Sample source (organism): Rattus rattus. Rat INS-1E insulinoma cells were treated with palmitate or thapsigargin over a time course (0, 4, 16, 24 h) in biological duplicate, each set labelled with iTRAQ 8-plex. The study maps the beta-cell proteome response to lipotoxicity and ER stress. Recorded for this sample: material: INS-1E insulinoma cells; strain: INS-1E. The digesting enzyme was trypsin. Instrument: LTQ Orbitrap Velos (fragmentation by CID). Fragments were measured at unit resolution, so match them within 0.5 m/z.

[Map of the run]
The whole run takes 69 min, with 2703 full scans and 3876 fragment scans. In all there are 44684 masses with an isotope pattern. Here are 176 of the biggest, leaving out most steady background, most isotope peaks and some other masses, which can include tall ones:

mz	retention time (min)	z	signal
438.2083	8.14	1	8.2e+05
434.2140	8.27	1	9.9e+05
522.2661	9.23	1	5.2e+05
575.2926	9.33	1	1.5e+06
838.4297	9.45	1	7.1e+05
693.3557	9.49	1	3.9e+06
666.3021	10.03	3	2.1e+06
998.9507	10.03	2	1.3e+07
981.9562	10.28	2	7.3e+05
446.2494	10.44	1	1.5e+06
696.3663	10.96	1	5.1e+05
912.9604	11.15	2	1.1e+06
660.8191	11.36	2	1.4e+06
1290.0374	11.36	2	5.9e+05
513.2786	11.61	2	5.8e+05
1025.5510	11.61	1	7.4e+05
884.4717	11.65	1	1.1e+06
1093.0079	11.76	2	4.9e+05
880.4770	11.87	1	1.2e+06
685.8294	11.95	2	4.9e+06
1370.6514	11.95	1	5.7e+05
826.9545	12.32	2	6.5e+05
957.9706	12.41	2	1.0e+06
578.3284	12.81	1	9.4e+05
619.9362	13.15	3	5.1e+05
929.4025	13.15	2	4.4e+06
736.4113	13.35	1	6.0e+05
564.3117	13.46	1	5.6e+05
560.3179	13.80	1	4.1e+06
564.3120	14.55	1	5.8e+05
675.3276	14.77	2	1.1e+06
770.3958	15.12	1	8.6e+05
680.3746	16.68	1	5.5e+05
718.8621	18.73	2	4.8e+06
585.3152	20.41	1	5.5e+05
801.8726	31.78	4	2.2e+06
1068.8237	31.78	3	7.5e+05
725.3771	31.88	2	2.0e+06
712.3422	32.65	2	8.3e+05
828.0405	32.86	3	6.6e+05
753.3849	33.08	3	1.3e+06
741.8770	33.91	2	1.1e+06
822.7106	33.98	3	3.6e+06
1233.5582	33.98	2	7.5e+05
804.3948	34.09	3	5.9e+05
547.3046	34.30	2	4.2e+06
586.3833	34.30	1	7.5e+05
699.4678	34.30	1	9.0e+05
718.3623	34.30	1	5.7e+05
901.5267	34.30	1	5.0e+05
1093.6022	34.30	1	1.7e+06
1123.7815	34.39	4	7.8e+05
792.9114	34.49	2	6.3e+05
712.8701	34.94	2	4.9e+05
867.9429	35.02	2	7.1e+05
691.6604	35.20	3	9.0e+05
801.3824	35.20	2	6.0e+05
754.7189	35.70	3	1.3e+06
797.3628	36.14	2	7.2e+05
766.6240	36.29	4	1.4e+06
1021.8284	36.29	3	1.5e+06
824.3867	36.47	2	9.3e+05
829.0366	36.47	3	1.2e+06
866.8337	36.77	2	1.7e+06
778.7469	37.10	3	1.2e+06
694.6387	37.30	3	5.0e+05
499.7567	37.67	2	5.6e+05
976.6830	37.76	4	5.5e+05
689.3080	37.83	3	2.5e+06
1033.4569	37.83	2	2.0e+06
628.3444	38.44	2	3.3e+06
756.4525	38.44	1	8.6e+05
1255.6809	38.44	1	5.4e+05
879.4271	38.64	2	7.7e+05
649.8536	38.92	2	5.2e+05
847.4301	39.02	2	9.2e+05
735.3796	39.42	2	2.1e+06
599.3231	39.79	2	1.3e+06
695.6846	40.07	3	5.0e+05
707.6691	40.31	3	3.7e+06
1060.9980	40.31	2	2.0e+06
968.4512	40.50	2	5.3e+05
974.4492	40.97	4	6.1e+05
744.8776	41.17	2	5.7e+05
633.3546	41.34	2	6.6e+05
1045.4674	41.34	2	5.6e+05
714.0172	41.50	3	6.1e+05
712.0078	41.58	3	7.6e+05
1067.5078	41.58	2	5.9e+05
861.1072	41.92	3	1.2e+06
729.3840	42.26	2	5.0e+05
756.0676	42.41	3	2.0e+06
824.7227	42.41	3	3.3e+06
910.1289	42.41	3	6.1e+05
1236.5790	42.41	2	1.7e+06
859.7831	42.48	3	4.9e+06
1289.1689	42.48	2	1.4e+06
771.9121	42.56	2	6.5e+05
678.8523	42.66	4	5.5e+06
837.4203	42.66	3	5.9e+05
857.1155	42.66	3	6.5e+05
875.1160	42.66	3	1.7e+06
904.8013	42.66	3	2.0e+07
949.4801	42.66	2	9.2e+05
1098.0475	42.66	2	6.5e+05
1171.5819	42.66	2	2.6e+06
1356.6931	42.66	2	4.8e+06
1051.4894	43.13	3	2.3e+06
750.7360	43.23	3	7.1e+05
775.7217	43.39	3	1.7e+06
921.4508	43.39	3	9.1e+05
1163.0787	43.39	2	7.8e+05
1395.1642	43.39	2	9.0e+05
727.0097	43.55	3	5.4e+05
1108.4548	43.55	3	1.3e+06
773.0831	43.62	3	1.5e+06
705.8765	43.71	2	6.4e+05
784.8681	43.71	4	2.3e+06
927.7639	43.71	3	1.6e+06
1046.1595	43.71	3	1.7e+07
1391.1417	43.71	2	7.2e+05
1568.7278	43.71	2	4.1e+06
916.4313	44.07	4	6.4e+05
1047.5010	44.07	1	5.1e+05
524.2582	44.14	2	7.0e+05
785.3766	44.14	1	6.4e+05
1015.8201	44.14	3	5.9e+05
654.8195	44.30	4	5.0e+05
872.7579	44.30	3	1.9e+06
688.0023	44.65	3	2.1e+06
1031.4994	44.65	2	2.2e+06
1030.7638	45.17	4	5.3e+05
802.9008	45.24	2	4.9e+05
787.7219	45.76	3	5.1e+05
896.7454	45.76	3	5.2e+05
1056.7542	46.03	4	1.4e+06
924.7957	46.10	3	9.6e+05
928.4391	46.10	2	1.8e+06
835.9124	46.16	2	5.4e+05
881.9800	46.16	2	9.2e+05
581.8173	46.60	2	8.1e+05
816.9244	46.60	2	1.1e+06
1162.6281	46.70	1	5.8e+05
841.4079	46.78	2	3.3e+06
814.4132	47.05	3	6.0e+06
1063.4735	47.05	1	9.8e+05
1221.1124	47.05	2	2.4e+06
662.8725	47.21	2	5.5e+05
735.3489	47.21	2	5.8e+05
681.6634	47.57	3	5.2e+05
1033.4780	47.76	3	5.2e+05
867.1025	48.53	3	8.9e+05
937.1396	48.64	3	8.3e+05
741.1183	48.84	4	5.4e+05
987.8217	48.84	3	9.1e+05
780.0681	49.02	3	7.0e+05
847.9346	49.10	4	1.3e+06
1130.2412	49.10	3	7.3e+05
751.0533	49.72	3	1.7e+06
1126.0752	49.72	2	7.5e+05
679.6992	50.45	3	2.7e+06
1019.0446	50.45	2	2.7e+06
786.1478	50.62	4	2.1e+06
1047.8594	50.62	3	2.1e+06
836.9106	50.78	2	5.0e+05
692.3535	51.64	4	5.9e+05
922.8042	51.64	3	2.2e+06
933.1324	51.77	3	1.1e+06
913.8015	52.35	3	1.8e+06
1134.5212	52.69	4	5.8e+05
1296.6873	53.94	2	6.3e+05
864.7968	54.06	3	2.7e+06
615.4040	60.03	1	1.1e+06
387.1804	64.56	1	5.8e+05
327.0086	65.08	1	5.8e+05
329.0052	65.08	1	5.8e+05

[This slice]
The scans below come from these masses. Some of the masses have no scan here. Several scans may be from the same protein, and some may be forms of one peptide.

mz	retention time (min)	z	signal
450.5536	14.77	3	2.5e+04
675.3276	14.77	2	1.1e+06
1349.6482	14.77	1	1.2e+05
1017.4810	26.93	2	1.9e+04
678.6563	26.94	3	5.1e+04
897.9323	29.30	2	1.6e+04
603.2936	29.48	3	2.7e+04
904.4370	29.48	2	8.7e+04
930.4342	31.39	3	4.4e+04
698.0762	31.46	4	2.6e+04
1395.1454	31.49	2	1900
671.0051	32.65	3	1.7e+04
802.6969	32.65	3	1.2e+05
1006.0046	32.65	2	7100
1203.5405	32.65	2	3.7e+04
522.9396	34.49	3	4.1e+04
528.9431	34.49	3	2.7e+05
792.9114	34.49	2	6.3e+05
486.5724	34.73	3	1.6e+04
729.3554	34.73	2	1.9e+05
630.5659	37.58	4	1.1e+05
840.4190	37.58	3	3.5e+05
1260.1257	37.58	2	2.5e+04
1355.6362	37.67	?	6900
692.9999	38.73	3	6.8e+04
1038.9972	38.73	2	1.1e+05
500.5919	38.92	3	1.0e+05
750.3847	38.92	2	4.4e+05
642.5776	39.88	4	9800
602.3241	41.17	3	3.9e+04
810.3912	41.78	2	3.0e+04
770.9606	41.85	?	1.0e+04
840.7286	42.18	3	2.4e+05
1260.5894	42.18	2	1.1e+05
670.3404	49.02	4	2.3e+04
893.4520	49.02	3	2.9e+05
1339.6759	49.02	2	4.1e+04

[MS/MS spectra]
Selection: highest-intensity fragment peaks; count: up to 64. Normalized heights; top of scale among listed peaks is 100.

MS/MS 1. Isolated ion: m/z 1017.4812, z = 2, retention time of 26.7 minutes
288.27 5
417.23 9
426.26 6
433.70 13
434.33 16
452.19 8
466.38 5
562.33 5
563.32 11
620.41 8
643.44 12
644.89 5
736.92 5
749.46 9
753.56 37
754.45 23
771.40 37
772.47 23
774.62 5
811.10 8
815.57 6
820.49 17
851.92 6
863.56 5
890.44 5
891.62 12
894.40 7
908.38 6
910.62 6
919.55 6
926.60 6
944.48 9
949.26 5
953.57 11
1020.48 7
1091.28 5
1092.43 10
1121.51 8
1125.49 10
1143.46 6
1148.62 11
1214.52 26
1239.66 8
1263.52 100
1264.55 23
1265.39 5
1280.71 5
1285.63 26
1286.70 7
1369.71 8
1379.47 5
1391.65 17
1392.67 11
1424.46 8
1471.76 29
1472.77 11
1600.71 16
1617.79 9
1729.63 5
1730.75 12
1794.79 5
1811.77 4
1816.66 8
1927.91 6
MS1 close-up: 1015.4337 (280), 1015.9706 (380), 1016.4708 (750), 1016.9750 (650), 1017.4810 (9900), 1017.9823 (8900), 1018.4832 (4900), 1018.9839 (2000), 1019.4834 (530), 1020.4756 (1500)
Assignment: (+304.21)-EEGEAAEAGDQPEELR, secure
Protein: Tyrosine-protein phosphatase non-receptor type 23 (Ptpn23, O88902, Rattus norvegicus)
Peak identities: 1263.52 = b10, 753.56 = y6-H2O, 771.40 = y6, 1471.76 = y14, 1214.52 = y11, 1285.63 = y12, 1264.55 = b10 iso1, 772.47 = y6 iso1, 754.45 = y6-H2O iso1, 1391.65 = b11, 820.49 = b5, 1600.71 = y15, 434.33 = b1, 891.62 = b6, 643.44 = y5, 563.32 = b2, 1148.62 = b9, 1392.67 = b11 iso1, 1472.77 = y14 iso1, 1125.49 = y10-H2O, 417.23 = y3, 749.46 = b4, 1617.79 = b13, 620.41 = b3, 1020.48 = b7, 1286.70 = y12 iso1, 926.60 = y8-NH3, 1143.46 = y10, 288.27 = y2, 1729.63 = b14-NH3, 863.56 = a6

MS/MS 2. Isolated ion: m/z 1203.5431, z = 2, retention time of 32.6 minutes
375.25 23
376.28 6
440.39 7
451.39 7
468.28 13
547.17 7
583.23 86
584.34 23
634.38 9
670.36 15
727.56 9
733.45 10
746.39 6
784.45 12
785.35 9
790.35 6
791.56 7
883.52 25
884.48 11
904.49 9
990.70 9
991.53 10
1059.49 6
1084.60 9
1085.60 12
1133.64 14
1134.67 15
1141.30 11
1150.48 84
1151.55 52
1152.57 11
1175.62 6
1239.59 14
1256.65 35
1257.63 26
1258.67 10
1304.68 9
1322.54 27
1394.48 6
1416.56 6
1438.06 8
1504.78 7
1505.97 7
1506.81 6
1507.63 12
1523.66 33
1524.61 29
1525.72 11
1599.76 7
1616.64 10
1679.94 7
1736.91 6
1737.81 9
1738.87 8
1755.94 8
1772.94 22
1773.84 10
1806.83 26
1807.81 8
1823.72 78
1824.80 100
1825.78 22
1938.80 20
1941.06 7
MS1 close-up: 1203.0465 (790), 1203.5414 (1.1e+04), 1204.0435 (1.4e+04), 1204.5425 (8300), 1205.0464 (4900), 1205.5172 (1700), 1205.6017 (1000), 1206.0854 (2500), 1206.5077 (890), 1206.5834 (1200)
Assignment: (+304.21)-YDSGGVSNGDC(+57.02)SLGVSGDEAR, secure
Protein: Phosphoinositide phospholipase C (Plcl2, F1M324, Rattus norvegicus)
Peak identities: 1824.80 = y19 iso1, 583.23 = b2, 1150.48 = y11, 1823.72 = y19, 1151.55 = y11 iso1, 1256.65 = b10, 1523.66 = y15, 1524.61 = y15 iso1, 1322.54 = y13, 1257.63 = b10 iso1, 1806.83 = y19-NH3, 883.52 = b6, 375.25 = y3, 584.34 = b2 iso1, 1772.94 = b15, 1938.80 = y20, 670.36 = b3, 1133.64 = y11-NH3, 1239.59 = b10-NH3, 468.28 = b1, 784.45 = b5, 884.48 = b6 iso1, 1616.64 = b13, 733.45 = y7, 1773.84 = b15 iso1, 727.56 = b4, 1084.60 = b8, 634.38 = y6, 990.70 = y10, 1304.68 = y13-H2O, 1755.94 = b15-NH3, 1807.81 = y19-NH3 iso1, 1599.76 = b13-NH3, 440.39 = a1, 1679.94 = y17, 547.17 = y5, 376.28 = y3 iso1, 790.35 = y8, 1736.91 = y18, 1416.56 = b11

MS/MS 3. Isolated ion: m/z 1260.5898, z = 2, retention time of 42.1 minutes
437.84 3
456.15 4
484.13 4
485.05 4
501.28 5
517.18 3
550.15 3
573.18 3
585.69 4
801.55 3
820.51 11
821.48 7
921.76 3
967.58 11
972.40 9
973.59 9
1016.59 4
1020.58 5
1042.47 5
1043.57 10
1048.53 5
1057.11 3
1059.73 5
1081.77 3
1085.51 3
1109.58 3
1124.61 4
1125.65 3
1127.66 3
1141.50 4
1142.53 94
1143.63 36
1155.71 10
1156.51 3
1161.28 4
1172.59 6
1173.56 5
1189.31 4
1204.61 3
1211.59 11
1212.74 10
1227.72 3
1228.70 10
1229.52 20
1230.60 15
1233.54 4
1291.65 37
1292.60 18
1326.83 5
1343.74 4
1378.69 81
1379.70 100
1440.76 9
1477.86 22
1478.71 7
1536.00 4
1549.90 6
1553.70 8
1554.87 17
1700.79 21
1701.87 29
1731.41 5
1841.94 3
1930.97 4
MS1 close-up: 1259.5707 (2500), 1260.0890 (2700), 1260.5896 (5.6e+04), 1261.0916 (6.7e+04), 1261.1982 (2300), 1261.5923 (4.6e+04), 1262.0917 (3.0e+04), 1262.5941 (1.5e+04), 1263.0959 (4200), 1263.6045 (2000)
Assignment: (+304.21)-STGC(+57.02)DFAVSPNLM(+15.99)PM(+15.99)QQIST, probable
Protein: Succinyl-CoA:3-ketoacid coenzyme A transferase 1, mitochondrial (Oxct1, B2GV06, Rattus norvegicus)
Peak identities: 1142.53 = b8, 1378.69 = y12, 1291.65 = y11, 1143.63 = b8 iso1, 1477.86 = y13, 1700.79 = b13, 1229.52 = b9, 1292.60 = y11 iso1, 1230.60 = b9 iso1, 967.58 = y8, 1211.59 = b9-H2O, 820.51 = y7, 1212.74 = b9-H2O iso1, 1043.57 = b7, 972.40 = b6, 1440.76 = b11, 1553.70 = b12, 821.48 = y7 iso1, 1478.71 = y13 iso1, 1326.83 = b10, 1124.61 = b8-H2O, 1125.65 = b8-H2O iso1

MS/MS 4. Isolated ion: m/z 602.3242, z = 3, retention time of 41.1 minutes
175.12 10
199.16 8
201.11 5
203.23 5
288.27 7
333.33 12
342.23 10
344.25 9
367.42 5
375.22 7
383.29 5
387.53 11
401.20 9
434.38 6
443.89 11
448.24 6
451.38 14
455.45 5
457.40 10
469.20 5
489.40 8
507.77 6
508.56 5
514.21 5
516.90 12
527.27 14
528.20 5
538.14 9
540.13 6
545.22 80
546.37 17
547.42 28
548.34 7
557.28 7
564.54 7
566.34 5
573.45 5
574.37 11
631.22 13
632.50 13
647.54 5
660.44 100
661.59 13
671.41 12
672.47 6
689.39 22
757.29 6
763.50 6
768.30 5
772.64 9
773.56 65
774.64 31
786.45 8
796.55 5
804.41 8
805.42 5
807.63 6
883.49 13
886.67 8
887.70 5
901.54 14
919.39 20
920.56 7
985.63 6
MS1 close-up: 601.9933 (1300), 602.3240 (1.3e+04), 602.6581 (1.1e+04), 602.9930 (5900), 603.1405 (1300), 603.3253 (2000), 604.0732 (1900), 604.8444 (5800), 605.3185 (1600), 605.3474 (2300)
Assignment: (+304.21)-EIIIIDDGSPDGTR, secure
Protein: Dolichol-phosphate mannosyltransferase subunit 1 (rCG_32280, A6JXN6, Rattus norvegicus)
Peak identities: 660.44 = b3, 545.22 = y5, 773.56 = b4, 774.64 = b4 iso1, 547.42 = b2, 689.39 = y7, 919.39 = y9, 546.37 = y5 iso1, 451.38 = y9-H2O++, 527.27 = y5-H2O, 632.50 = a3, 661.59 = b3 iso1, 631.22 = b9++, 516.90 = y10++, 333.33 = y3, 443.89 = b5++, 175.12 = y1, 886.67 = b5, 804.41 = y8, 920.56 = y9 iso1, 548.34 = b2 iso1, 434.38 = b1, 448.24 = y4, 887.70 = b5 iso1, 573.45 = y11++, 805.42 = y8 iso1, 528.20 = y5-H2O iso1

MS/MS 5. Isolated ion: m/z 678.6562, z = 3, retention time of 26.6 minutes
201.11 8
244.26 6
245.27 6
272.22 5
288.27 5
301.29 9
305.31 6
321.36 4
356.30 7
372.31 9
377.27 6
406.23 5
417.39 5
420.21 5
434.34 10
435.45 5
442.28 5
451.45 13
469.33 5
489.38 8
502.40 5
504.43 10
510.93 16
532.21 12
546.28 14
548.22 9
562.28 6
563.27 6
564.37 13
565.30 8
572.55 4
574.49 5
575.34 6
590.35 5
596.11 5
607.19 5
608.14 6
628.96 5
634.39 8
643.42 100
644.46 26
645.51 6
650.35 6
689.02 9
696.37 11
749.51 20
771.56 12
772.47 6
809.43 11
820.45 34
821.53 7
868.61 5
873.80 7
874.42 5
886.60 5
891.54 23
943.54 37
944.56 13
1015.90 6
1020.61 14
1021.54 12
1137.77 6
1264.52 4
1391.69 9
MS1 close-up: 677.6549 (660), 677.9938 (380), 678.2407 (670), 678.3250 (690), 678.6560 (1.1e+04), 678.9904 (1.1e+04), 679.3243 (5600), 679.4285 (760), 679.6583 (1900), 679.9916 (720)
The same neutral mass as scan 1, at another charge and at about the same time. Recurring here: scan 1's b5, b6, b7, b11, y2, y3, y5 and y6.
Assignment: (+304.21)-EEGEAAEAGDQPEELR, secure
Protein: Tyrosine-protein phosphatase non-receptor type 23 (Ptpn23, O88902, Rattus norvegicus)
Peak identities: 643.42 = y5, 943.54 = y8, 820.45 = b5, 644.46 = y5 iso1, 891.54 = b6, 749.51 = b4, 510.93 = b7++, 1020.61 = b7, 546.28 = y4 or b8++, 944.56 = y8 iso1, 771.56 = y6, 1021.54 = b7 iso1, 809.43 = b13++, 696.37 = b11++, 434.34 = b1, 1391.69 = b11, 634.39 = y12-H2O++, 821.53 = b5 iso1, 772.47 = y6 iso1, 608.14 = y11++, 417.39 = y3, 288.27 = y2, 886.60 = y7, 572.55 = y10++

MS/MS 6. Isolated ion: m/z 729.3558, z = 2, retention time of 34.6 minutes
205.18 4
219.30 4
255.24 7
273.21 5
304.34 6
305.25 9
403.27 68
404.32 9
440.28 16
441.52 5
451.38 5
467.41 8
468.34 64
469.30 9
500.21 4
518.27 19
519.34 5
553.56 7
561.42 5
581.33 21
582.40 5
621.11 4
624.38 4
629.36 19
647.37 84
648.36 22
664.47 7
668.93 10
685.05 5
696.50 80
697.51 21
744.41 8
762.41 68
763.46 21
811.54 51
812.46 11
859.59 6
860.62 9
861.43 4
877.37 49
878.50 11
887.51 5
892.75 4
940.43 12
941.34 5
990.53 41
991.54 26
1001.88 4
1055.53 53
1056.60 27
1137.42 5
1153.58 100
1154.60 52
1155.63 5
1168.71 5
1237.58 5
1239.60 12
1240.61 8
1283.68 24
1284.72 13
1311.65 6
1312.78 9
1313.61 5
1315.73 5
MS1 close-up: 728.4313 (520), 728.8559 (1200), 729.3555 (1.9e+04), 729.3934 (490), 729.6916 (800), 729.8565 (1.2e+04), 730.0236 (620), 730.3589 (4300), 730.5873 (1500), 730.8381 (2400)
Assignment: (+304.21)-YIDDEDLDR, secure
Protein: BUD13 homolog (Bud13, Q4QQU1, Rattus norvegicus)
Peak identities: 647.37 = y5, 696.50 = b3, 403.27 = y3, 762.41 = y6, 468.34 = b1, 1055.53 = b6, 811.54 = b4, 877.37 = y7, 990.53 = y8, 1056.60 = b6 iso1, 991.54 = y8 iso1, 1283.68 = b8, 648.36 = y5 iso1, 697.51 = b3 iso1, 763.46 = y6 iso1, 581.33 = b2, 518.27 = y4, 629.36 = y5-H2O, 440.28 = a1, 1284.72 = b8 iso1, 940.43 = b5, 812.46 = b4 iso1, 878.50 = y7 iso1, 469.30 = b1 iso1, 404.32 = y3 iso1, 744.41 = y6-H2O, 553.56 = a2, 582.40 = b2 iso1, 941.34 = b5 iso1, 1168.71 = b7, 519.34 = y4 iso1, 273.21 = y2-NH3, 500.21 = y4-H2O

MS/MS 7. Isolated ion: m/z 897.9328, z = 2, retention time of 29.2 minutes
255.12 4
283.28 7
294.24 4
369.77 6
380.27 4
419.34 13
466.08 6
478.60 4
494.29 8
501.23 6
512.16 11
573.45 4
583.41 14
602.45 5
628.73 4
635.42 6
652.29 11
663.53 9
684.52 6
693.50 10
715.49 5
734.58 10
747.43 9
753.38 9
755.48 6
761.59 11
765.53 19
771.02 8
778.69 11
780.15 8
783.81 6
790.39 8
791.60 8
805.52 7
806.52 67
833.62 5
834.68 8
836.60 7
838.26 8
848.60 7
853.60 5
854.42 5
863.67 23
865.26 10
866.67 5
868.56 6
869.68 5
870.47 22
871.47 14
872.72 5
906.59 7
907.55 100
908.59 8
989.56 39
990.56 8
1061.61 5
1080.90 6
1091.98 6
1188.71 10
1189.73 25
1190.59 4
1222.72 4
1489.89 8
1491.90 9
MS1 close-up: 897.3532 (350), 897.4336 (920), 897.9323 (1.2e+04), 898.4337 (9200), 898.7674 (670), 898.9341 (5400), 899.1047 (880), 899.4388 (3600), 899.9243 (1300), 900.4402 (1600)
Assignment: (+304.21)-NNC(+57.02)ITPGQGGDASLS, secure
Protein: Anoctamin (Ano10, A0ABK0LE79, Rattus norvegicus)
Peak identities: 907.55 = b5, 806.52 = b4, 989.56 = y11, 1189.73 = b8, 870.47 = y10-H2O, 419.34 = b1, 734.58 = y8, 693.50 = b3, 990.56 = y11 iso1, 908.59 = b5 iso1, 1489.89 = b12, 1061.61 = b7, 1190.59 = b8 iso1

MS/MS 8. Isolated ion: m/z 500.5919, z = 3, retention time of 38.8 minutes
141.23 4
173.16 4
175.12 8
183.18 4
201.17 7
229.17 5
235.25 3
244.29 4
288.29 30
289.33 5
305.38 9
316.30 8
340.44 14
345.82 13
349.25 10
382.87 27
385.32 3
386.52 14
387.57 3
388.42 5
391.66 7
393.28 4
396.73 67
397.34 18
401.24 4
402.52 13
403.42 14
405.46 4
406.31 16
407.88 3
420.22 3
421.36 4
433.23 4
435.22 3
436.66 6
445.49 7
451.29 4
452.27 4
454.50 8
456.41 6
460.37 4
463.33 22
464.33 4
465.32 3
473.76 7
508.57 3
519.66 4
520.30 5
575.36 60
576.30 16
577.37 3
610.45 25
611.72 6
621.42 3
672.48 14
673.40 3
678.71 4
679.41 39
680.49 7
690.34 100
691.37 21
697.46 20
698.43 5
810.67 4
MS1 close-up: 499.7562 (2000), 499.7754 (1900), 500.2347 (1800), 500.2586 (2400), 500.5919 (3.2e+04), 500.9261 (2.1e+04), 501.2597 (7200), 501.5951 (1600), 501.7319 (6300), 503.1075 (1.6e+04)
Assignment: (+304.21)-TGFSLDN(+0.98)GDLR, probable
Protein: NSFL1 cofactor p47 (Nsfl1c, O35987, Rattus norvegicus)
Peak identities: 690.34 = y6, 396.73 = b5-H2O++, 575.36 = y5, 679.41 = b4-H2O, 288.29 = y2, 610.45 = b3, 463.33 = b2 or b6++, 691.37 = y6 iso1, 697.46 = b4, 576.30 = y5 iso1, 406.31 = b1, 403.42 = y3, 345.82 = y6++, 402.52 = y7++, 349.25 = b4++, 175.12 = y1, 454.50 = b6-H2O++, 680.49 = b4-H2O iso1, 698.43 = b4 iso1, 460.37 = y4, 810.67 = b5, 385.32 = y3-H2O

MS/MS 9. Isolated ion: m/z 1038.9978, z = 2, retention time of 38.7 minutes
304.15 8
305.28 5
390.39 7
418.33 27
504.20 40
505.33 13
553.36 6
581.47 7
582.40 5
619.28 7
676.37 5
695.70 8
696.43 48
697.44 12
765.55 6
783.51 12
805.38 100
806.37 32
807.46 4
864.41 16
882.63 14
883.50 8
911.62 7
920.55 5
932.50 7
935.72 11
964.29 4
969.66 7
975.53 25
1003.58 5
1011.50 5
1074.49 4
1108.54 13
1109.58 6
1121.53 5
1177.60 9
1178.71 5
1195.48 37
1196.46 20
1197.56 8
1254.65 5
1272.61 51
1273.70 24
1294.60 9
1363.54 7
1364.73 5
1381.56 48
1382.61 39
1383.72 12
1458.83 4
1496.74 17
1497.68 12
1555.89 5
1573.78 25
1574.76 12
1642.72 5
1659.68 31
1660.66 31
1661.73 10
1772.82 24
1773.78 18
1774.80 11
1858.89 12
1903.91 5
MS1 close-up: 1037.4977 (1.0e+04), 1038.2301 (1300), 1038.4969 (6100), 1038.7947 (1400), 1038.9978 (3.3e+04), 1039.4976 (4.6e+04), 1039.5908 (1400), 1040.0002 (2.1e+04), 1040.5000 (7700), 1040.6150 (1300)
Assignment: (+304.21)-LYDSVSSTDGEDSLER, secure
Protein: Neurabin-1 (Ppp1r9a, O35867, Rattus norvegicus)
Peak identities: 805.38 = y7, 1272.61 = b9, 1381.56 = y13, 696.43 = b3, 504.20 = y4, 1382.61 = y13 iso1, 1195.48 = y11, 806.37 = y7 iso1, 1660.66 = y15 iso1, 1659.68 = y15, 418.33 = b1, 1573.78 = b12, 1273.70 = b9 iso1, 1196.46 = y11 iso1, 1496.74 = y14, 864.41 = b5-H2O, 882.63 = b5, 505.33 = y4 iso1, 1108.54 = y10, 783.51 = b4, 1574.76 = b12 iso1, 1497.68 = y14 iso1, 697.44 = b3 iso1, 1177.60 = y11-H2O, 1294.60 = y12, 304.15 = y2, 883.50 = b5 iso1, 619.28 = y5, 1363.54 = y13-H2O, 390.39 = a1, 969.66 = b6, 581.47 = b2, 765.55 = b4-H2O, 553.36 = a2, 1109.58 = y10 iso1, 1178.71 = y11-H2O iso1, 920.55 = y8, 1555.89 = b12-H2O, 1003.58 = y9-H2O, 1254.65 = b9-H2O, 1458.83 = b11

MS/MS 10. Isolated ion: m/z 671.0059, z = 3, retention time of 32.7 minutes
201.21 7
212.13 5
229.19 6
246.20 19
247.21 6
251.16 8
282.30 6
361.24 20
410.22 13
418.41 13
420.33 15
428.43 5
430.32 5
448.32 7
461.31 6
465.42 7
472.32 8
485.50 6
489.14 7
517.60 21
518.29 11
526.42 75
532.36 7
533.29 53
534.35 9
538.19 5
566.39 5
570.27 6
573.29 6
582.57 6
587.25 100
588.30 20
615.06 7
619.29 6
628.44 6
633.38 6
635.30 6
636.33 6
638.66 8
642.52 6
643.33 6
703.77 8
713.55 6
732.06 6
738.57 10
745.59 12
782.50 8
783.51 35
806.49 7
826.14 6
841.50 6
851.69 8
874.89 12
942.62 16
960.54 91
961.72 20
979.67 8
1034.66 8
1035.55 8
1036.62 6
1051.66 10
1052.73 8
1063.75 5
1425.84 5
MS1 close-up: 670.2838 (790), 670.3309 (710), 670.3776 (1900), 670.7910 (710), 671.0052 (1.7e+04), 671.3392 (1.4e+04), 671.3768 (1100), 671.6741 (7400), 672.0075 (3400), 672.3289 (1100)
Assignment: (+304.21)-LDPDSQPNGPVPEDAR, secure
Protein: Protein FAM246A-like (LOC120095536, A0A8I6AW96, Rattus norvegicus)
Peak identities: 587.25 = y5, 960.54 = b6, 526.42 = y10++, 533.29 = b2, 783.51 = y7, 517.60 = y10-H2O++, 588.30 = y5 iso1, 961.72 = b6 iso1, 361.24 = y3, 246.20 = y2, 942.62 = b6-H2O, 418.41 = b1, 745.59 = b4, 874.89 = b14-H2O++ or b14-NH3++, 1051.66 = y10, 534.35 = b2 iso1, 703.77 = b11-H2O++, 472.32 = y4-H2O, 615.06 = b9++, 229.19 = y2-NH3, 570.27 = y5-NH3, 826.14 = b13++

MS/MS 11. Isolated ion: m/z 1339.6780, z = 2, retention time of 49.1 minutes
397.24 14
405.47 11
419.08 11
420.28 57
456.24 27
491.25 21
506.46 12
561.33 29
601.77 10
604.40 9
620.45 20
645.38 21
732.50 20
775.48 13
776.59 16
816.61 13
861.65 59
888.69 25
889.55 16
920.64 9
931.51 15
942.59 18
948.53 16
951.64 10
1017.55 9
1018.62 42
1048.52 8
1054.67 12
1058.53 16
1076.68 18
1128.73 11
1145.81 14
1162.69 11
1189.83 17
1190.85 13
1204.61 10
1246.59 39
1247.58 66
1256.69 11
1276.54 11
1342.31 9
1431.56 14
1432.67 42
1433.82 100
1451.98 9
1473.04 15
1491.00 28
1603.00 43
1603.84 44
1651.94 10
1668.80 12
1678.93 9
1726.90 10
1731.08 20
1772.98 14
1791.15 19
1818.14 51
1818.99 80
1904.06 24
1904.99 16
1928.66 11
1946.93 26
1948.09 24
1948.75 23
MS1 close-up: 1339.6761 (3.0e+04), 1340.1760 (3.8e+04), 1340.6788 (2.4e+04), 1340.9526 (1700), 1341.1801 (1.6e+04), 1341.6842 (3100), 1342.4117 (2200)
Assignment: (+304.21)-DAAGLESQLQDTQELLQEETR, secure
Protein: Myosin-10 (Myh10, Q9JLT0, Rattus norvegicus)
Peak identities: 861.65 = b6, 420.28 = b1, 1818.14 = y15, 1603.84 = y13 iso1, 1603.00 = y13, 1432.67 = b11, 1246.59 = y10, 1946.93 = y16, 888.69 = y7, 1904.06 = b15, 1948.09 = y16 iso1, 491.25 = b2, 645.38 = y5-NH3, 1731.08 = y14, 732.50 = b5, 1791.15 = b14, 1076.68 = b8, 1189.83 = b9, 1058.53 = b8-H2O, 1904.99 = b15 iso1, 889.55 = y7 iso1, 948.53 = b7, 1145.81 = y9, 1772.98 = b14-H2O, 1190.85 = b9 iso1, 775.48 = y6, 1128.73 = y9-NH3, 405.47 = y3, 920.64 = a7, 1017.55 = y8, 1048.52 = a8

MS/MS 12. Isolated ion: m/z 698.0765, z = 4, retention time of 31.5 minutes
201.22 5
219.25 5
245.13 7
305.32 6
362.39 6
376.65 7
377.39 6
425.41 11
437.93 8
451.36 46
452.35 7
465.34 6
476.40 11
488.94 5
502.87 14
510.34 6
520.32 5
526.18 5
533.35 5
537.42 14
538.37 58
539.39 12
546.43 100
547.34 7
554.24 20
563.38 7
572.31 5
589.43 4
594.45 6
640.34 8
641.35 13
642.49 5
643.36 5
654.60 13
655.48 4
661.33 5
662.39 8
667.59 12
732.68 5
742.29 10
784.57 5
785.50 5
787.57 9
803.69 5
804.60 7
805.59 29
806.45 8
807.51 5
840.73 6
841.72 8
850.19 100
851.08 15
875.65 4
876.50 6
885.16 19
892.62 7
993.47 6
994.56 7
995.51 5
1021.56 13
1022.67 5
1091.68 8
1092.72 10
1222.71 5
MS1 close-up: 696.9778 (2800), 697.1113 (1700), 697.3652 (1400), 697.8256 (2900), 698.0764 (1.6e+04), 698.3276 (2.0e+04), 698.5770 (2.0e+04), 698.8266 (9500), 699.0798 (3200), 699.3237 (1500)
Assignment: (+304.21)-GNSELSEAENM(+15.99)DTPPDDESK(+304.21), secure
Protein: Interleukin enhancer-binding factor 3 (Ilf3, Q9JIL3, Rattus norvegicus)
Peak identities: 546.43 = y7++ or b3-NH3, 850.19 = b13++, 538.37 = y2, 451.36 = y1, 805.59 = b5, 885.16 = y13++, 1021.56 = b7, 654.60 = y9++, 539.39 = y2 iso1, 667.59 = y3, 476.40 = b2, 742.29 = b11++, 1092.72 = b8, 787.57 = b5-H2O, 806.45 = b5 iso1, 1091.68 = y7, 563.38 = b3, 892.62 = b6, 994.56 = y6, 452.35 = y1 iso1, 362.39 = b1, 1022.67 = b7 iso1, 995.51 = y6 iso1

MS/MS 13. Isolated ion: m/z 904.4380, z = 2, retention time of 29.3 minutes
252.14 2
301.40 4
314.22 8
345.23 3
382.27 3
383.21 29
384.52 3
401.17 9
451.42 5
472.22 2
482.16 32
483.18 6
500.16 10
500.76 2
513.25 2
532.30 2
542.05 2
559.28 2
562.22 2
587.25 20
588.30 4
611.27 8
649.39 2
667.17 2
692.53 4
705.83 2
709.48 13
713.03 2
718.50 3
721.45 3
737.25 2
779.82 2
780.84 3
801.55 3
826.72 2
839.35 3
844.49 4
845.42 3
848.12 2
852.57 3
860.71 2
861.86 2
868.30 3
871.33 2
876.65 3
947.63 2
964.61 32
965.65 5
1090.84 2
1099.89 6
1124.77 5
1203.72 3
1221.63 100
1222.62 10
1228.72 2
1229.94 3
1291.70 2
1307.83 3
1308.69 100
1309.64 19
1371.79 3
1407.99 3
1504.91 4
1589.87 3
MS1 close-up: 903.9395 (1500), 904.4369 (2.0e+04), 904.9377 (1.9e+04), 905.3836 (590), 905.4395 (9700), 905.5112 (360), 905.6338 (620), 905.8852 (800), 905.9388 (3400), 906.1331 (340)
Assignment: (+42.01)-AEASVSPC(+57.02)PSAEEK(+304.21), secure
Protein: Tumor protein p53-inducible protein 11 (Tp53i11, A6HNI4, Rattus norvegicus)
Peak identities: 1308.69 = y9, 1221.63 = y8, 964.61 = y6, 482.16 = b5-H2O, 383.21 = b4-H2O, 587.25 = b6, 1309.64 = y9 iso1, 709.48 = y3, 500.16 = b5, 1222.62 = y8 iso1, 401.17 = b4, 314.22 = b3, 483.18 = b5-H2O iso1, 1124.77 = y7, 451.42 = y1, 965.65 = y6 iso1, 844.49 = b8, 588.30 = b6 iso1, 692.53 = y3-NH3, 1203.72 = y8-H2O, 845.42 = b8 iso1, 947.63 = y6-NH3, 1291.70 = y9-NH3, 1228.72 = b12

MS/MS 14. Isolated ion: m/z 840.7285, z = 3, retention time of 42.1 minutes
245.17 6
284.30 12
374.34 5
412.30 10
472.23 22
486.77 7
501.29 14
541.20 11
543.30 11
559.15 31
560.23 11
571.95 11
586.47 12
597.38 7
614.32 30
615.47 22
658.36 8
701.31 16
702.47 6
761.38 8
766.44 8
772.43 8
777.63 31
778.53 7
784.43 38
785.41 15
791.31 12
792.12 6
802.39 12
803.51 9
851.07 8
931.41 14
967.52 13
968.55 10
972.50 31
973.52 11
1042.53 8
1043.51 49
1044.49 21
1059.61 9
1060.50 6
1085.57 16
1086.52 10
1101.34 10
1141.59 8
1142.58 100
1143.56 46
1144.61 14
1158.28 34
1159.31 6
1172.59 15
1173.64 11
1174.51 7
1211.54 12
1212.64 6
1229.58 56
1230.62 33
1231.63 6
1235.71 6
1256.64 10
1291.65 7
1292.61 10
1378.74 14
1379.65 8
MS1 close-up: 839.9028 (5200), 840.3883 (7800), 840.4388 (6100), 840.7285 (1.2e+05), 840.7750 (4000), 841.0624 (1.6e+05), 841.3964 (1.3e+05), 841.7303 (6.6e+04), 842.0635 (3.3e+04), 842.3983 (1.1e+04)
The same neutral mass as scan 3, in a different charge state and at about the same time. Recurring here: scan 3's b6, b7, b8, b9, y8, y11 and y12.
Assignment: (+304.21)-STGC(+57.02)DFAVSPNLM(+15.99)PM(+15.99)QQIST, probable
Protein: Succinyl-CoA:3-ketoacid coenzyme A transferase 1, mitochondrial (Oxct1, B2GV06, Rattus norvegicus)
Peak identities: 1142.58 = b8, 1229.58 = b9, 1043.51 = b7, 1143.56 = b8 iso1, 1230.62 = b9 iso1, 777.63 = b12++, 972.50 = b6, 1044.49 = b7 iso1, 1378.74 = y12, 967.52 = y8, 802.39 = y7-H2O, 1211.54 = b9-H2O, 571.95 = b8++, 973.52 = b6 iso1, 968.55 = y8 iso1, 1101.34 = b17++, 1379.65 = y12 iso1, 851.07 = b13++, 486.77 = b6++, 1291.65 = y11, 1212.64 = b9-H2O iso1

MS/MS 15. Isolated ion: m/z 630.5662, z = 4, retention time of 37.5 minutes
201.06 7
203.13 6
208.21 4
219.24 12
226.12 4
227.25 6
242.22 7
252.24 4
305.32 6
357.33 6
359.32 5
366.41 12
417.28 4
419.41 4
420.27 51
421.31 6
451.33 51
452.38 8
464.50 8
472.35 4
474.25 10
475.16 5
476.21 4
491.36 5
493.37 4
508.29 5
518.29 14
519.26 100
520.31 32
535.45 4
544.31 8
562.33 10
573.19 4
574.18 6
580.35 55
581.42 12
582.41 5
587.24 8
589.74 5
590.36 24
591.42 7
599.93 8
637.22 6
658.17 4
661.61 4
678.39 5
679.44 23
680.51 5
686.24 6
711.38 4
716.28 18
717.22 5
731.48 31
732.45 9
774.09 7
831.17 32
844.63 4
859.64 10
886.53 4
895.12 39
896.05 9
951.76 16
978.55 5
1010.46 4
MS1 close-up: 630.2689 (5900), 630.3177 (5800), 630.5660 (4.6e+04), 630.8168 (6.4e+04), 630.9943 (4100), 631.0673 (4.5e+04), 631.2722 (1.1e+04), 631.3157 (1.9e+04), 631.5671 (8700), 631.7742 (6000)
Assignment: (+304.21)-DVVIQDDDVEC(+57.02)TM(+15.99)VEK(+304.21), secure
Protein: Protein kinase C alpha type (Prkca, P05696, Rattus norvegicus) (or a close relative)
Peak identities: 519.26 = b2, 580.35 = y2, 451.33 = y1, 420.27 = b1, 895.12 = y12++, 831.17 = y11++, 520.31 = b2 iso1, 731.48 = b4, 590.36 = a3, 679.44 = y3, 716.28 = y9++, 951.76 = y13++, 366.41 = b4++, 581.42 = y2 iso1, 859.64 = b5, 562.33 = y2-H2O, 732.45 = b4 iso1, 452.38 = y1 iso1, 544.31 = y6++, 421.31 = b1 iso1, 491.36 = a2, 680.51 = y3 iso1, 226.12 = y1++

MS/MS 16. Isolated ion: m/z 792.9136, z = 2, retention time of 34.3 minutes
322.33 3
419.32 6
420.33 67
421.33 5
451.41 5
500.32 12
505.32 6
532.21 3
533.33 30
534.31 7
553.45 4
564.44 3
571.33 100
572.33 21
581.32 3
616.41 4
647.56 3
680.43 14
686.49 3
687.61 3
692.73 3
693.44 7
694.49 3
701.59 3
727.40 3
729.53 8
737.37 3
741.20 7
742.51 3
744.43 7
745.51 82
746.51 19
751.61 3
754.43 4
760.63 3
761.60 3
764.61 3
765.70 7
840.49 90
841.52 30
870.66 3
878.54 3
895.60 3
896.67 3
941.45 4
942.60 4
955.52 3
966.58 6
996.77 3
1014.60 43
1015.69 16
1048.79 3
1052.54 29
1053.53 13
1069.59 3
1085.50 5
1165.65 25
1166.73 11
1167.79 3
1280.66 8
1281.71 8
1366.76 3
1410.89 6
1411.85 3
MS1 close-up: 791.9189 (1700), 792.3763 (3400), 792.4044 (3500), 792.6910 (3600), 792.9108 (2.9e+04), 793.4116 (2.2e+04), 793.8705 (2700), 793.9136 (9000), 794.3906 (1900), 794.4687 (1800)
Assignment: (+304.21)-DLPDGPDAPIDR, secure
Protein: Synaptosomal-associated protein 29 (Snap29, F7FPA1, Rattus norvegicus)
Peak identities: 571.33 = y5, 840.49 = y8, 745.51 = b4, 420.33 = b1, 1014.60 = b7, 841.52 = y8 iso1, 533.33 = b2, 1052.54 = y10, 1165.65 = y11, 572.33 = y5 iso1, 746.51 = b4 iso1, 1015.69 = b7 iso1, 1053.53 = y10 iso1, 500.32 = y4, 1166.73 = y11 iso1, 534.31 = b2 iso1, 1410.89 = b11, 505.32 = a2, 421.33 = b1 iso1, 1085.50 = b8, 553.45 = y5-H2O, 1411.85 = b11 iso1, 686.49 = y6, 955.52 = y9, 727.40 = b4-H2O

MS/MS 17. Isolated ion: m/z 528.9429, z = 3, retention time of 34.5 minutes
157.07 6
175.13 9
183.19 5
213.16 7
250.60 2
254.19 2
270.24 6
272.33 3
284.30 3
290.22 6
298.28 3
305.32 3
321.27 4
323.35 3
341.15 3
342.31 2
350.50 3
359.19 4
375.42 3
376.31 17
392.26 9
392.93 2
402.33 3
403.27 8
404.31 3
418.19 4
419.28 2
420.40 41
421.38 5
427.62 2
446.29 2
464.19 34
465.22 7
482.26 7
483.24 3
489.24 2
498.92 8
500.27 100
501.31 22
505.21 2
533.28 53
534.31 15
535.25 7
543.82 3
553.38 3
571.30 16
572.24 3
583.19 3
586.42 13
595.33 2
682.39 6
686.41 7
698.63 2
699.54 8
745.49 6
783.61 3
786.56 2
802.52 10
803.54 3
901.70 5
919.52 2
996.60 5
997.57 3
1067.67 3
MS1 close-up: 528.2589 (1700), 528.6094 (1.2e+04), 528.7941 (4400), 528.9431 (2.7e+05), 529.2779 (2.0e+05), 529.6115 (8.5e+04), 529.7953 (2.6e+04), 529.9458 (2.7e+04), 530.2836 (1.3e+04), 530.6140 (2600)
The same neutral mass as scan 16, in a different charge state and at about the same time. Recurring here: scan 16's b1, b2, b4, y4, y5 and y6.
Assignment: (+304.21)-DLPDGPDAPIDR, secure
Protein: Synaptosomal-associated protein 29 (Snap29, F7FPA1, Rattus norvegicus)
Peak identities: 500.27 = y4, 533.28 = b2, 420.40 = b1, 501.31 = y4 iso1, 571.30 = y5, 534.31 = b2 iso1, 802.52 = b5, 392.26 = a1 or y7++, 175.13 = y1, 403.27 = y3, 498.92 = b7-H2O++, 686.41 = y6, 745.49 = b4, 290.22 = y2, 421.38 = b1 iso1, 572.24 = y5 iso1, 404.31 = y3 iso1, 553.38 = y5-H2O, 803.54 = b5 iso1

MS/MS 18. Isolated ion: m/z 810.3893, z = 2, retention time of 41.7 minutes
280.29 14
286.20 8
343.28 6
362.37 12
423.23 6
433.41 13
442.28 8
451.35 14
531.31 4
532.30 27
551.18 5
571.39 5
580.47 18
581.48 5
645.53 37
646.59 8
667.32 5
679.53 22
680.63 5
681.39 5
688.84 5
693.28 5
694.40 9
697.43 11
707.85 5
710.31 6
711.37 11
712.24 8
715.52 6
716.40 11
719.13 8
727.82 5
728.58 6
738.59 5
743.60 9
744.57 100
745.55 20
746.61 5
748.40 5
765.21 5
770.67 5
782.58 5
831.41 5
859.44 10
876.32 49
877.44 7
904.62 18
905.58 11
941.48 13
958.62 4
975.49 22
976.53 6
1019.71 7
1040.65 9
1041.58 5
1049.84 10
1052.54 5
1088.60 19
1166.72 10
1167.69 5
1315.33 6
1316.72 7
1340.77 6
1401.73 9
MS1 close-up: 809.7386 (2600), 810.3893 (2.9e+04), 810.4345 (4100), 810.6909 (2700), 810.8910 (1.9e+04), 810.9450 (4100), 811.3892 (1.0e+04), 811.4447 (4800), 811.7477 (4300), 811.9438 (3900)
Assignment: (+304.21)-GAVLVC(+57.02)DM(+15.99)SSNF, secure
Protein: Phosphoserine aminotransferase (Psat1, A0A0G2KAC0, Rattus norvegicus)
Peak identities: 744.57 = b5, 876.32 = y7, 645.53 = b4, 975.49 = y8, 745.55 = b5 iso1, 1088.60 = y9, 904.62 = b6, 280.29 = y2, 433.41 = b2, 362.37 = b1, 905.58 = b6 iso1, 716.40 = y6, 859.44 = y7-NH3, 1166.72 = b8, 646.59 = b4 iso1, 1019.71 = b7, 877.44 = y7 iso1, 976.53 = y8 iso1, 1340.77 = b10, 1167.69 = b8 iso1

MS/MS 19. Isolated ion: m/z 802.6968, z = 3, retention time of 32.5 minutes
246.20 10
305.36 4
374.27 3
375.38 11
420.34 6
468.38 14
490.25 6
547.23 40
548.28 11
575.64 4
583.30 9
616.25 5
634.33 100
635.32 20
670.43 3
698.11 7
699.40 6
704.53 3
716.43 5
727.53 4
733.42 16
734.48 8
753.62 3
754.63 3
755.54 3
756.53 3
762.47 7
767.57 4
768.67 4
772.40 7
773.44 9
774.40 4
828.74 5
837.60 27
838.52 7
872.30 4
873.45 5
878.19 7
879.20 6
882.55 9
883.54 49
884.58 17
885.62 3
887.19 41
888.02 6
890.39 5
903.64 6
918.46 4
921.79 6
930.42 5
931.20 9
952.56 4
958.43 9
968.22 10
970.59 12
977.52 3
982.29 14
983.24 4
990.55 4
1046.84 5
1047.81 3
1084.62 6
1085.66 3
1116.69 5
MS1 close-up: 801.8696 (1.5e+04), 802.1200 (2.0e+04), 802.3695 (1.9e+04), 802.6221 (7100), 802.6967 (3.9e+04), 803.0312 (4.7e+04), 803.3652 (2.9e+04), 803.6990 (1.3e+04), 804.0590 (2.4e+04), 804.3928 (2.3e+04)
Same neutral mass as scan 2, in a different charge state and at about the same time. The peaks in common include that scan's b4, b6, b8, y3, y5, y6, y7 and y10.
Assignment: (+304.21)-YDSGGVSNGDC(+57.02)SLGVSGDEAR, secure
Protein: Phosphoinositide phospholipase C (Plcl2, F1M324, Rattus norvegicus)
Peak identities: 634.33 = y6, 883.54 = b6, 887.19 = b15++, 547.23 = y5, 837.60 = b14++, 635.32 = y6 iso1, 884.58 = b6 iso1, 733.42 = y7, 468.38 = b1, 970.59 = b7, 375.38 = y3, 548.28 = y5 iso1, 246.20 = y2, 773.44 = y8-NH3, 583.30 = b2, 734.48 = y7 iso1, 772.40 = y8-H2O, 762.47 = y15++, 1084.62 = b8, 490.25 = y4, 716.43 = y7-NH3, 1116.69 = b20++, 727.53 = b4, 774.40 = y8-NH3 iso1, 952.56 = b7-H2O, 990.55 = y10, 670.43 = b3, 1085.66 = b8 iso1

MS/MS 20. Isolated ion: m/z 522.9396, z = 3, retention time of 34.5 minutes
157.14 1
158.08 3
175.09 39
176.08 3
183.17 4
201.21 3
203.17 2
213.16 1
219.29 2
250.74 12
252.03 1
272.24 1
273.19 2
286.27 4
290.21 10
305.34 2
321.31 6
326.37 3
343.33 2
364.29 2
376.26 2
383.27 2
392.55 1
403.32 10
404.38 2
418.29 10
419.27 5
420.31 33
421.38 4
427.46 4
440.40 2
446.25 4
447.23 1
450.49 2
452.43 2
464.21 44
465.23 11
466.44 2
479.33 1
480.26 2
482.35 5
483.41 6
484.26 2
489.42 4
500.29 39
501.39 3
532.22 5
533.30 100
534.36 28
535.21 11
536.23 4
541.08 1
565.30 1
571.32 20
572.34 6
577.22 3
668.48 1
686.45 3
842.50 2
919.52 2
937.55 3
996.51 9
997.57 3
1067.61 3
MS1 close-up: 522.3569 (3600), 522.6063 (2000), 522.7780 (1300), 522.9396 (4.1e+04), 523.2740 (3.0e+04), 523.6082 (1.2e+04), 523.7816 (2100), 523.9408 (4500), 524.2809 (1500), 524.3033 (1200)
Relative to scan 17, this peptide measures about 18.01 Da lighter. The peaks in common include scan 17's b1, b2, y1, y2, y3, y4, y5 and y6.
Assignment: (+304.21)-DLPD(-18.01)GPDAPIDR, favoured; or (+304.21)-DLPDGPD(-18.01)APIDR, outside chance
Protein: Synaptosomal-associated protein 29 (Snap29, F7FPA1, Rattus norvegicus)
Peak identities, assuming the first: 533.30 = b2, 500.29 = y4, 175.09 = y1, 420.31 = b1, 571.32 = y5, 250.74 = y4++, 290.21 = y2, 403.32 = y3, 996.51 = b7, 572.34 = y5 iso1, 482.35 = y4-H2O, 421.38 = b1 iso1, 286.27 = y5++, 158.08 = y1-NH3, 686.45 = y6, 997.57 = b7 iso1, 1067.61 = b8, 937.55 = y9, 501.39 = y4 iso1, 404.38 = y3 iso1, 273.19 = y2-NH3

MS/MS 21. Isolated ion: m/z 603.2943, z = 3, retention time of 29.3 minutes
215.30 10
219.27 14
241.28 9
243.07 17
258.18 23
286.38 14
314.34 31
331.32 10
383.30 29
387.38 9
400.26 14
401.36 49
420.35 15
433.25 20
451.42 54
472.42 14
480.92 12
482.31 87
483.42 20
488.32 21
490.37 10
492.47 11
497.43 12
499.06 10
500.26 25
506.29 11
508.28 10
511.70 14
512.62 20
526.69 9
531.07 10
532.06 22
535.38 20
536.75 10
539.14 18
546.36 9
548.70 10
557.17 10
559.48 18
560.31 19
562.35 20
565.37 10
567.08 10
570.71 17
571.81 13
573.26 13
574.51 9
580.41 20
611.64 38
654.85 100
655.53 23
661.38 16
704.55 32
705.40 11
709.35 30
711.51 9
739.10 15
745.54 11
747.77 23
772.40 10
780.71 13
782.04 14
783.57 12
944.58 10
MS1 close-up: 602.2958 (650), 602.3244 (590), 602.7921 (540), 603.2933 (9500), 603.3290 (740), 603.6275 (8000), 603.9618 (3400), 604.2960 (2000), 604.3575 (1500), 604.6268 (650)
Same neutral mass as scan 13, in a different charge state and at about the same time. Recurring here: scan 13's b3, b4, b5, y1 and y3.
Assignment: (+42.01)-AEASVSPC(+57.02)PSAEEK(+304.21), secure
Protein: Tumor protein p53-inducible protein 11 (Tp53i11, A6HNI4, Rattus norvegicus)
Peak identities: 654.85 = y9++, 482.31 = b5-H2O, 451.42 = y1, 401.36 = b4, 611.64 = y8++, 704.55 = y10++, 314.34 = b3, 709.35 = y3, 383.30 = b4-H2O, 500.26 = b5, 580.41 = y2, 483.42 = b5-H2O iso1, 243.07 = b2, 783.57 = y12++

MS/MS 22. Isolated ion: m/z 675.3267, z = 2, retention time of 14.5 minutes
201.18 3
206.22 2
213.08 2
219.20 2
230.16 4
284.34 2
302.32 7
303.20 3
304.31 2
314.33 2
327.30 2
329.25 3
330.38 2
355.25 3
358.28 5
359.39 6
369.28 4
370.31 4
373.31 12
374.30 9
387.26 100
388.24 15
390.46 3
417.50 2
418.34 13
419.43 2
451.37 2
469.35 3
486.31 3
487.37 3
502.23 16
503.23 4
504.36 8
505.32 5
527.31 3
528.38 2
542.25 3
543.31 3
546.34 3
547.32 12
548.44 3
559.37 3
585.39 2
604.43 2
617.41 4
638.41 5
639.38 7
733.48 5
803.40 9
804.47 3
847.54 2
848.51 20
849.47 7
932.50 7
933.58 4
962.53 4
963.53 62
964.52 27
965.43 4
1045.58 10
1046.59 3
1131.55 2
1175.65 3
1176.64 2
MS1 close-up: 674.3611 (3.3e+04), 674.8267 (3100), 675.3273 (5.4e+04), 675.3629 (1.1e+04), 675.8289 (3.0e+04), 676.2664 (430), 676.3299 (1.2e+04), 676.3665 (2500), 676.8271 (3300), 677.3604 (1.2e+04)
Assignment: (+304.21)-LEGEDDPDR, secure
Protein: Chromogranin-A (Chga, P10354, Rattus norvegicus)
Peak identities: 387.26 = y3, 963.53 = b6, 964.52 = b6 iso1, 848.51 = b5, 502.23 = y4, 388.24 = y3 iso1, 418.34 = b1, 547.32 = b2, 803.40 = y7, 849.47 = b5 iso1, 932.50 = y8, 733.48 = b4, 370.31 = y3-NH3, 369.28 = y3-H2O, 933.58 = y8 iso1, 503.23 = y4 iso1, 617.41 = y5, 548.44 = b2 iso1, 390.46 = a1, 804.47 = y7 iso1, 1175.65 = b8, 1176.64 = b8 iso1, 604.43 = b3, 419.43 = b1 iso1

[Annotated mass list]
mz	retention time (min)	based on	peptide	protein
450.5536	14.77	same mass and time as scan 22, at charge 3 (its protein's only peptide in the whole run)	(+304.21)-LEGEDDPDR	Chga (rests on one peptide)
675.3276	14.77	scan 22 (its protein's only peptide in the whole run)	(+304.21)-LEGEDDPDR	Chga (rests on one peptide)
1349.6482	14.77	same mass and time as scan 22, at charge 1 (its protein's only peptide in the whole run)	(+304.21)-LEGEDDPDR	Chga (rests on one peptide)
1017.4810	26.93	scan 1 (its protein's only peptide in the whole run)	(+304.21)-EEGEAAEAGDQPEELR	Ptpn23 (rests on one peptide)
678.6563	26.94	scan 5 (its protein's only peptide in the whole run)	(+304.21)-EEGEAAEAGDQPEELR	Ptpn23 (rests on one peptide)
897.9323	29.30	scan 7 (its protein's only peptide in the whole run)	(+304.21)-NNC(+57.02)ITPGQGGDASLS	Ano10 (rests on one peptide)
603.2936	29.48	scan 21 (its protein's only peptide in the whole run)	(+42.01)-AEASVSPC(+57.02)PSAEEK(+304.21)	Tp53i11 (rests on one peptide)
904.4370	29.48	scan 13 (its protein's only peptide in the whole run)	(+42.01)-AEASVSPC(+57.02)PSAEEK(+304.21)	Tp53i11 (rests on one peptide)
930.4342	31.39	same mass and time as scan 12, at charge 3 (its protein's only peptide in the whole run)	(+304.21)-GNSELSEAENM(+15.99)DTPPDDESK(+304.21)	Ilf3 (rests on one peptide)
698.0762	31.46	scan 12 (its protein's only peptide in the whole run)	(+304.21)-GNSELSEAENM(+15.99)DTPPDDESK(+304.21)	Ilf3 (rests on one peptide)
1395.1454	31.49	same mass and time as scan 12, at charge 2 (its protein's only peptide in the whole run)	(+304.21)-GNSELSEAENM(+15.99)DTPPDDESK(+304.21)	Ilf3 (rests on one peptide)
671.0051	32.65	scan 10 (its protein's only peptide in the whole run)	(+304.21)-LDPDSQPNGPVPEDAR	Protein FAM246A-like (A0A8I6AW96) (rests on one peptide)
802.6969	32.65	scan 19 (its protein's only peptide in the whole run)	(+304.21)-YDSGGVSNGDC(+57.02)SLGVSGDEAR	Plcl2 (rests on one peptide)
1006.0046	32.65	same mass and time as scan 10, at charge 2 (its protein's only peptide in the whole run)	(+304.21)-LDPDSQPNGPVPEDAR	Protein FAM246A-like (A0A8I6AW96) (rests on one peptide)
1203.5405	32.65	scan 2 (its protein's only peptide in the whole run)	(+304.21)-YDSGGVSNGDC(+57.02)SLGVSGDEAR	Plcl2 (rests on one peptide)
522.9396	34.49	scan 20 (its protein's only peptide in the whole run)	(+304.21)-DLPD(-18.01)GPDAPIDR (site uncertain)	Snap29 (rests on one peptide)
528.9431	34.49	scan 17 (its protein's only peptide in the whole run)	(+304.21)-DLPDGPDAPIDR	Snap29 (rests on one peptide)
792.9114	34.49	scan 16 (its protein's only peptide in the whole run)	(+304.21)-DLPDGPDAPIDR	Snap29 (rests on one peptide)
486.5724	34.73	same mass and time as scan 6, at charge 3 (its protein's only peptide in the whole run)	(+304.21)-YIDDEDLDR	Bud13 (rests on one peptide)
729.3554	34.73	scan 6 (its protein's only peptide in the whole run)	(+304.21)-YIDDEDLDR	Bud13 (rests on one peptide)
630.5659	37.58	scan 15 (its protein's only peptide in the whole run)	(+304.21)-DVVIQDDDVEC(+57.02)TM(+15.99)VEK(+304.21)	Prkca (or a close relative) (rests on one peptide)
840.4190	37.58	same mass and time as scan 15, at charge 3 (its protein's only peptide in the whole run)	(+304.21)-DVVIQDDDVEC(+57.02)TM(+15.99)VEK(+304.21)	Prkca (or a close relative) (rests on one peptide)
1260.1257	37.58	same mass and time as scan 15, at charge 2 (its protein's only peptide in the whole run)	(+304.21)-DVVIQDDDVEC(+57.02)TM(+15.99)VEK(+304.21)	Prkca (or a close relative) (rests on one peptide)
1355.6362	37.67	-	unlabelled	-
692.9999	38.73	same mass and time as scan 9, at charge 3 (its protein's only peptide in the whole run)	(+304.21)-LYDSVSSTDGEDSLER	Ppp1r9a (rests on one peptide)
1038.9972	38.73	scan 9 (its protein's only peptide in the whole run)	(+304.21)-LYDSVSSTDGEDSLER	Ppp1r9a (rests on one peptide)
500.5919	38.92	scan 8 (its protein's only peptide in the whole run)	(+304.21)-TGFSLDN(+0.98)GDLR	Nsfl1c (rests on one peptide)
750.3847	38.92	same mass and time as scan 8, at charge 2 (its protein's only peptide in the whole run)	(+304.21)-TGFSLDN(+0.98)GDLR	Nsfl1c (rests on one peptide)
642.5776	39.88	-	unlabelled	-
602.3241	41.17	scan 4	(+304.21)-EIIIIDDGSPDGTR	Dolichol-phosphate mannosyltransferase subunit 1 (A6JXN6)
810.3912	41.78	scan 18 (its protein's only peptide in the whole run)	(+304.21)-GAVLVC(+57.02)DM(+15.99)SSNF	Psat1 (rests on one peptide)
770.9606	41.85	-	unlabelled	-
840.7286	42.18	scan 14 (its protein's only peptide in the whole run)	(+304.21)-STGC(+57.02)DFAVSPNLM(+15.99)PM(+15.99)QQIST	Oxct1 (rests on one peptide)
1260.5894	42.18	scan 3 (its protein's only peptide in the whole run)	(+304.21)-STGC(+57.02)DFAVSPNLM(+15.99)PM(+15.99)QQIST	Oxct1 (rests on one peptide)
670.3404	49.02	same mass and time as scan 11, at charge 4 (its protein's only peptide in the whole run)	(+304.21)-DAAGLESQLQDTQELLQEETR	Myh10 (rests on one peptide)
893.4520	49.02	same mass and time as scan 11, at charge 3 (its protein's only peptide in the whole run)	(+304.21)-DAAGLESQLQDTQELLQEETR	Myh10 (rests on one peptide)
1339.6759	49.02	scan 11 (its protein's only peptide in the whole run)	(+304.21)-DAAGLESQLQDTQELLQEETR	Myh10 (rests on one peptide)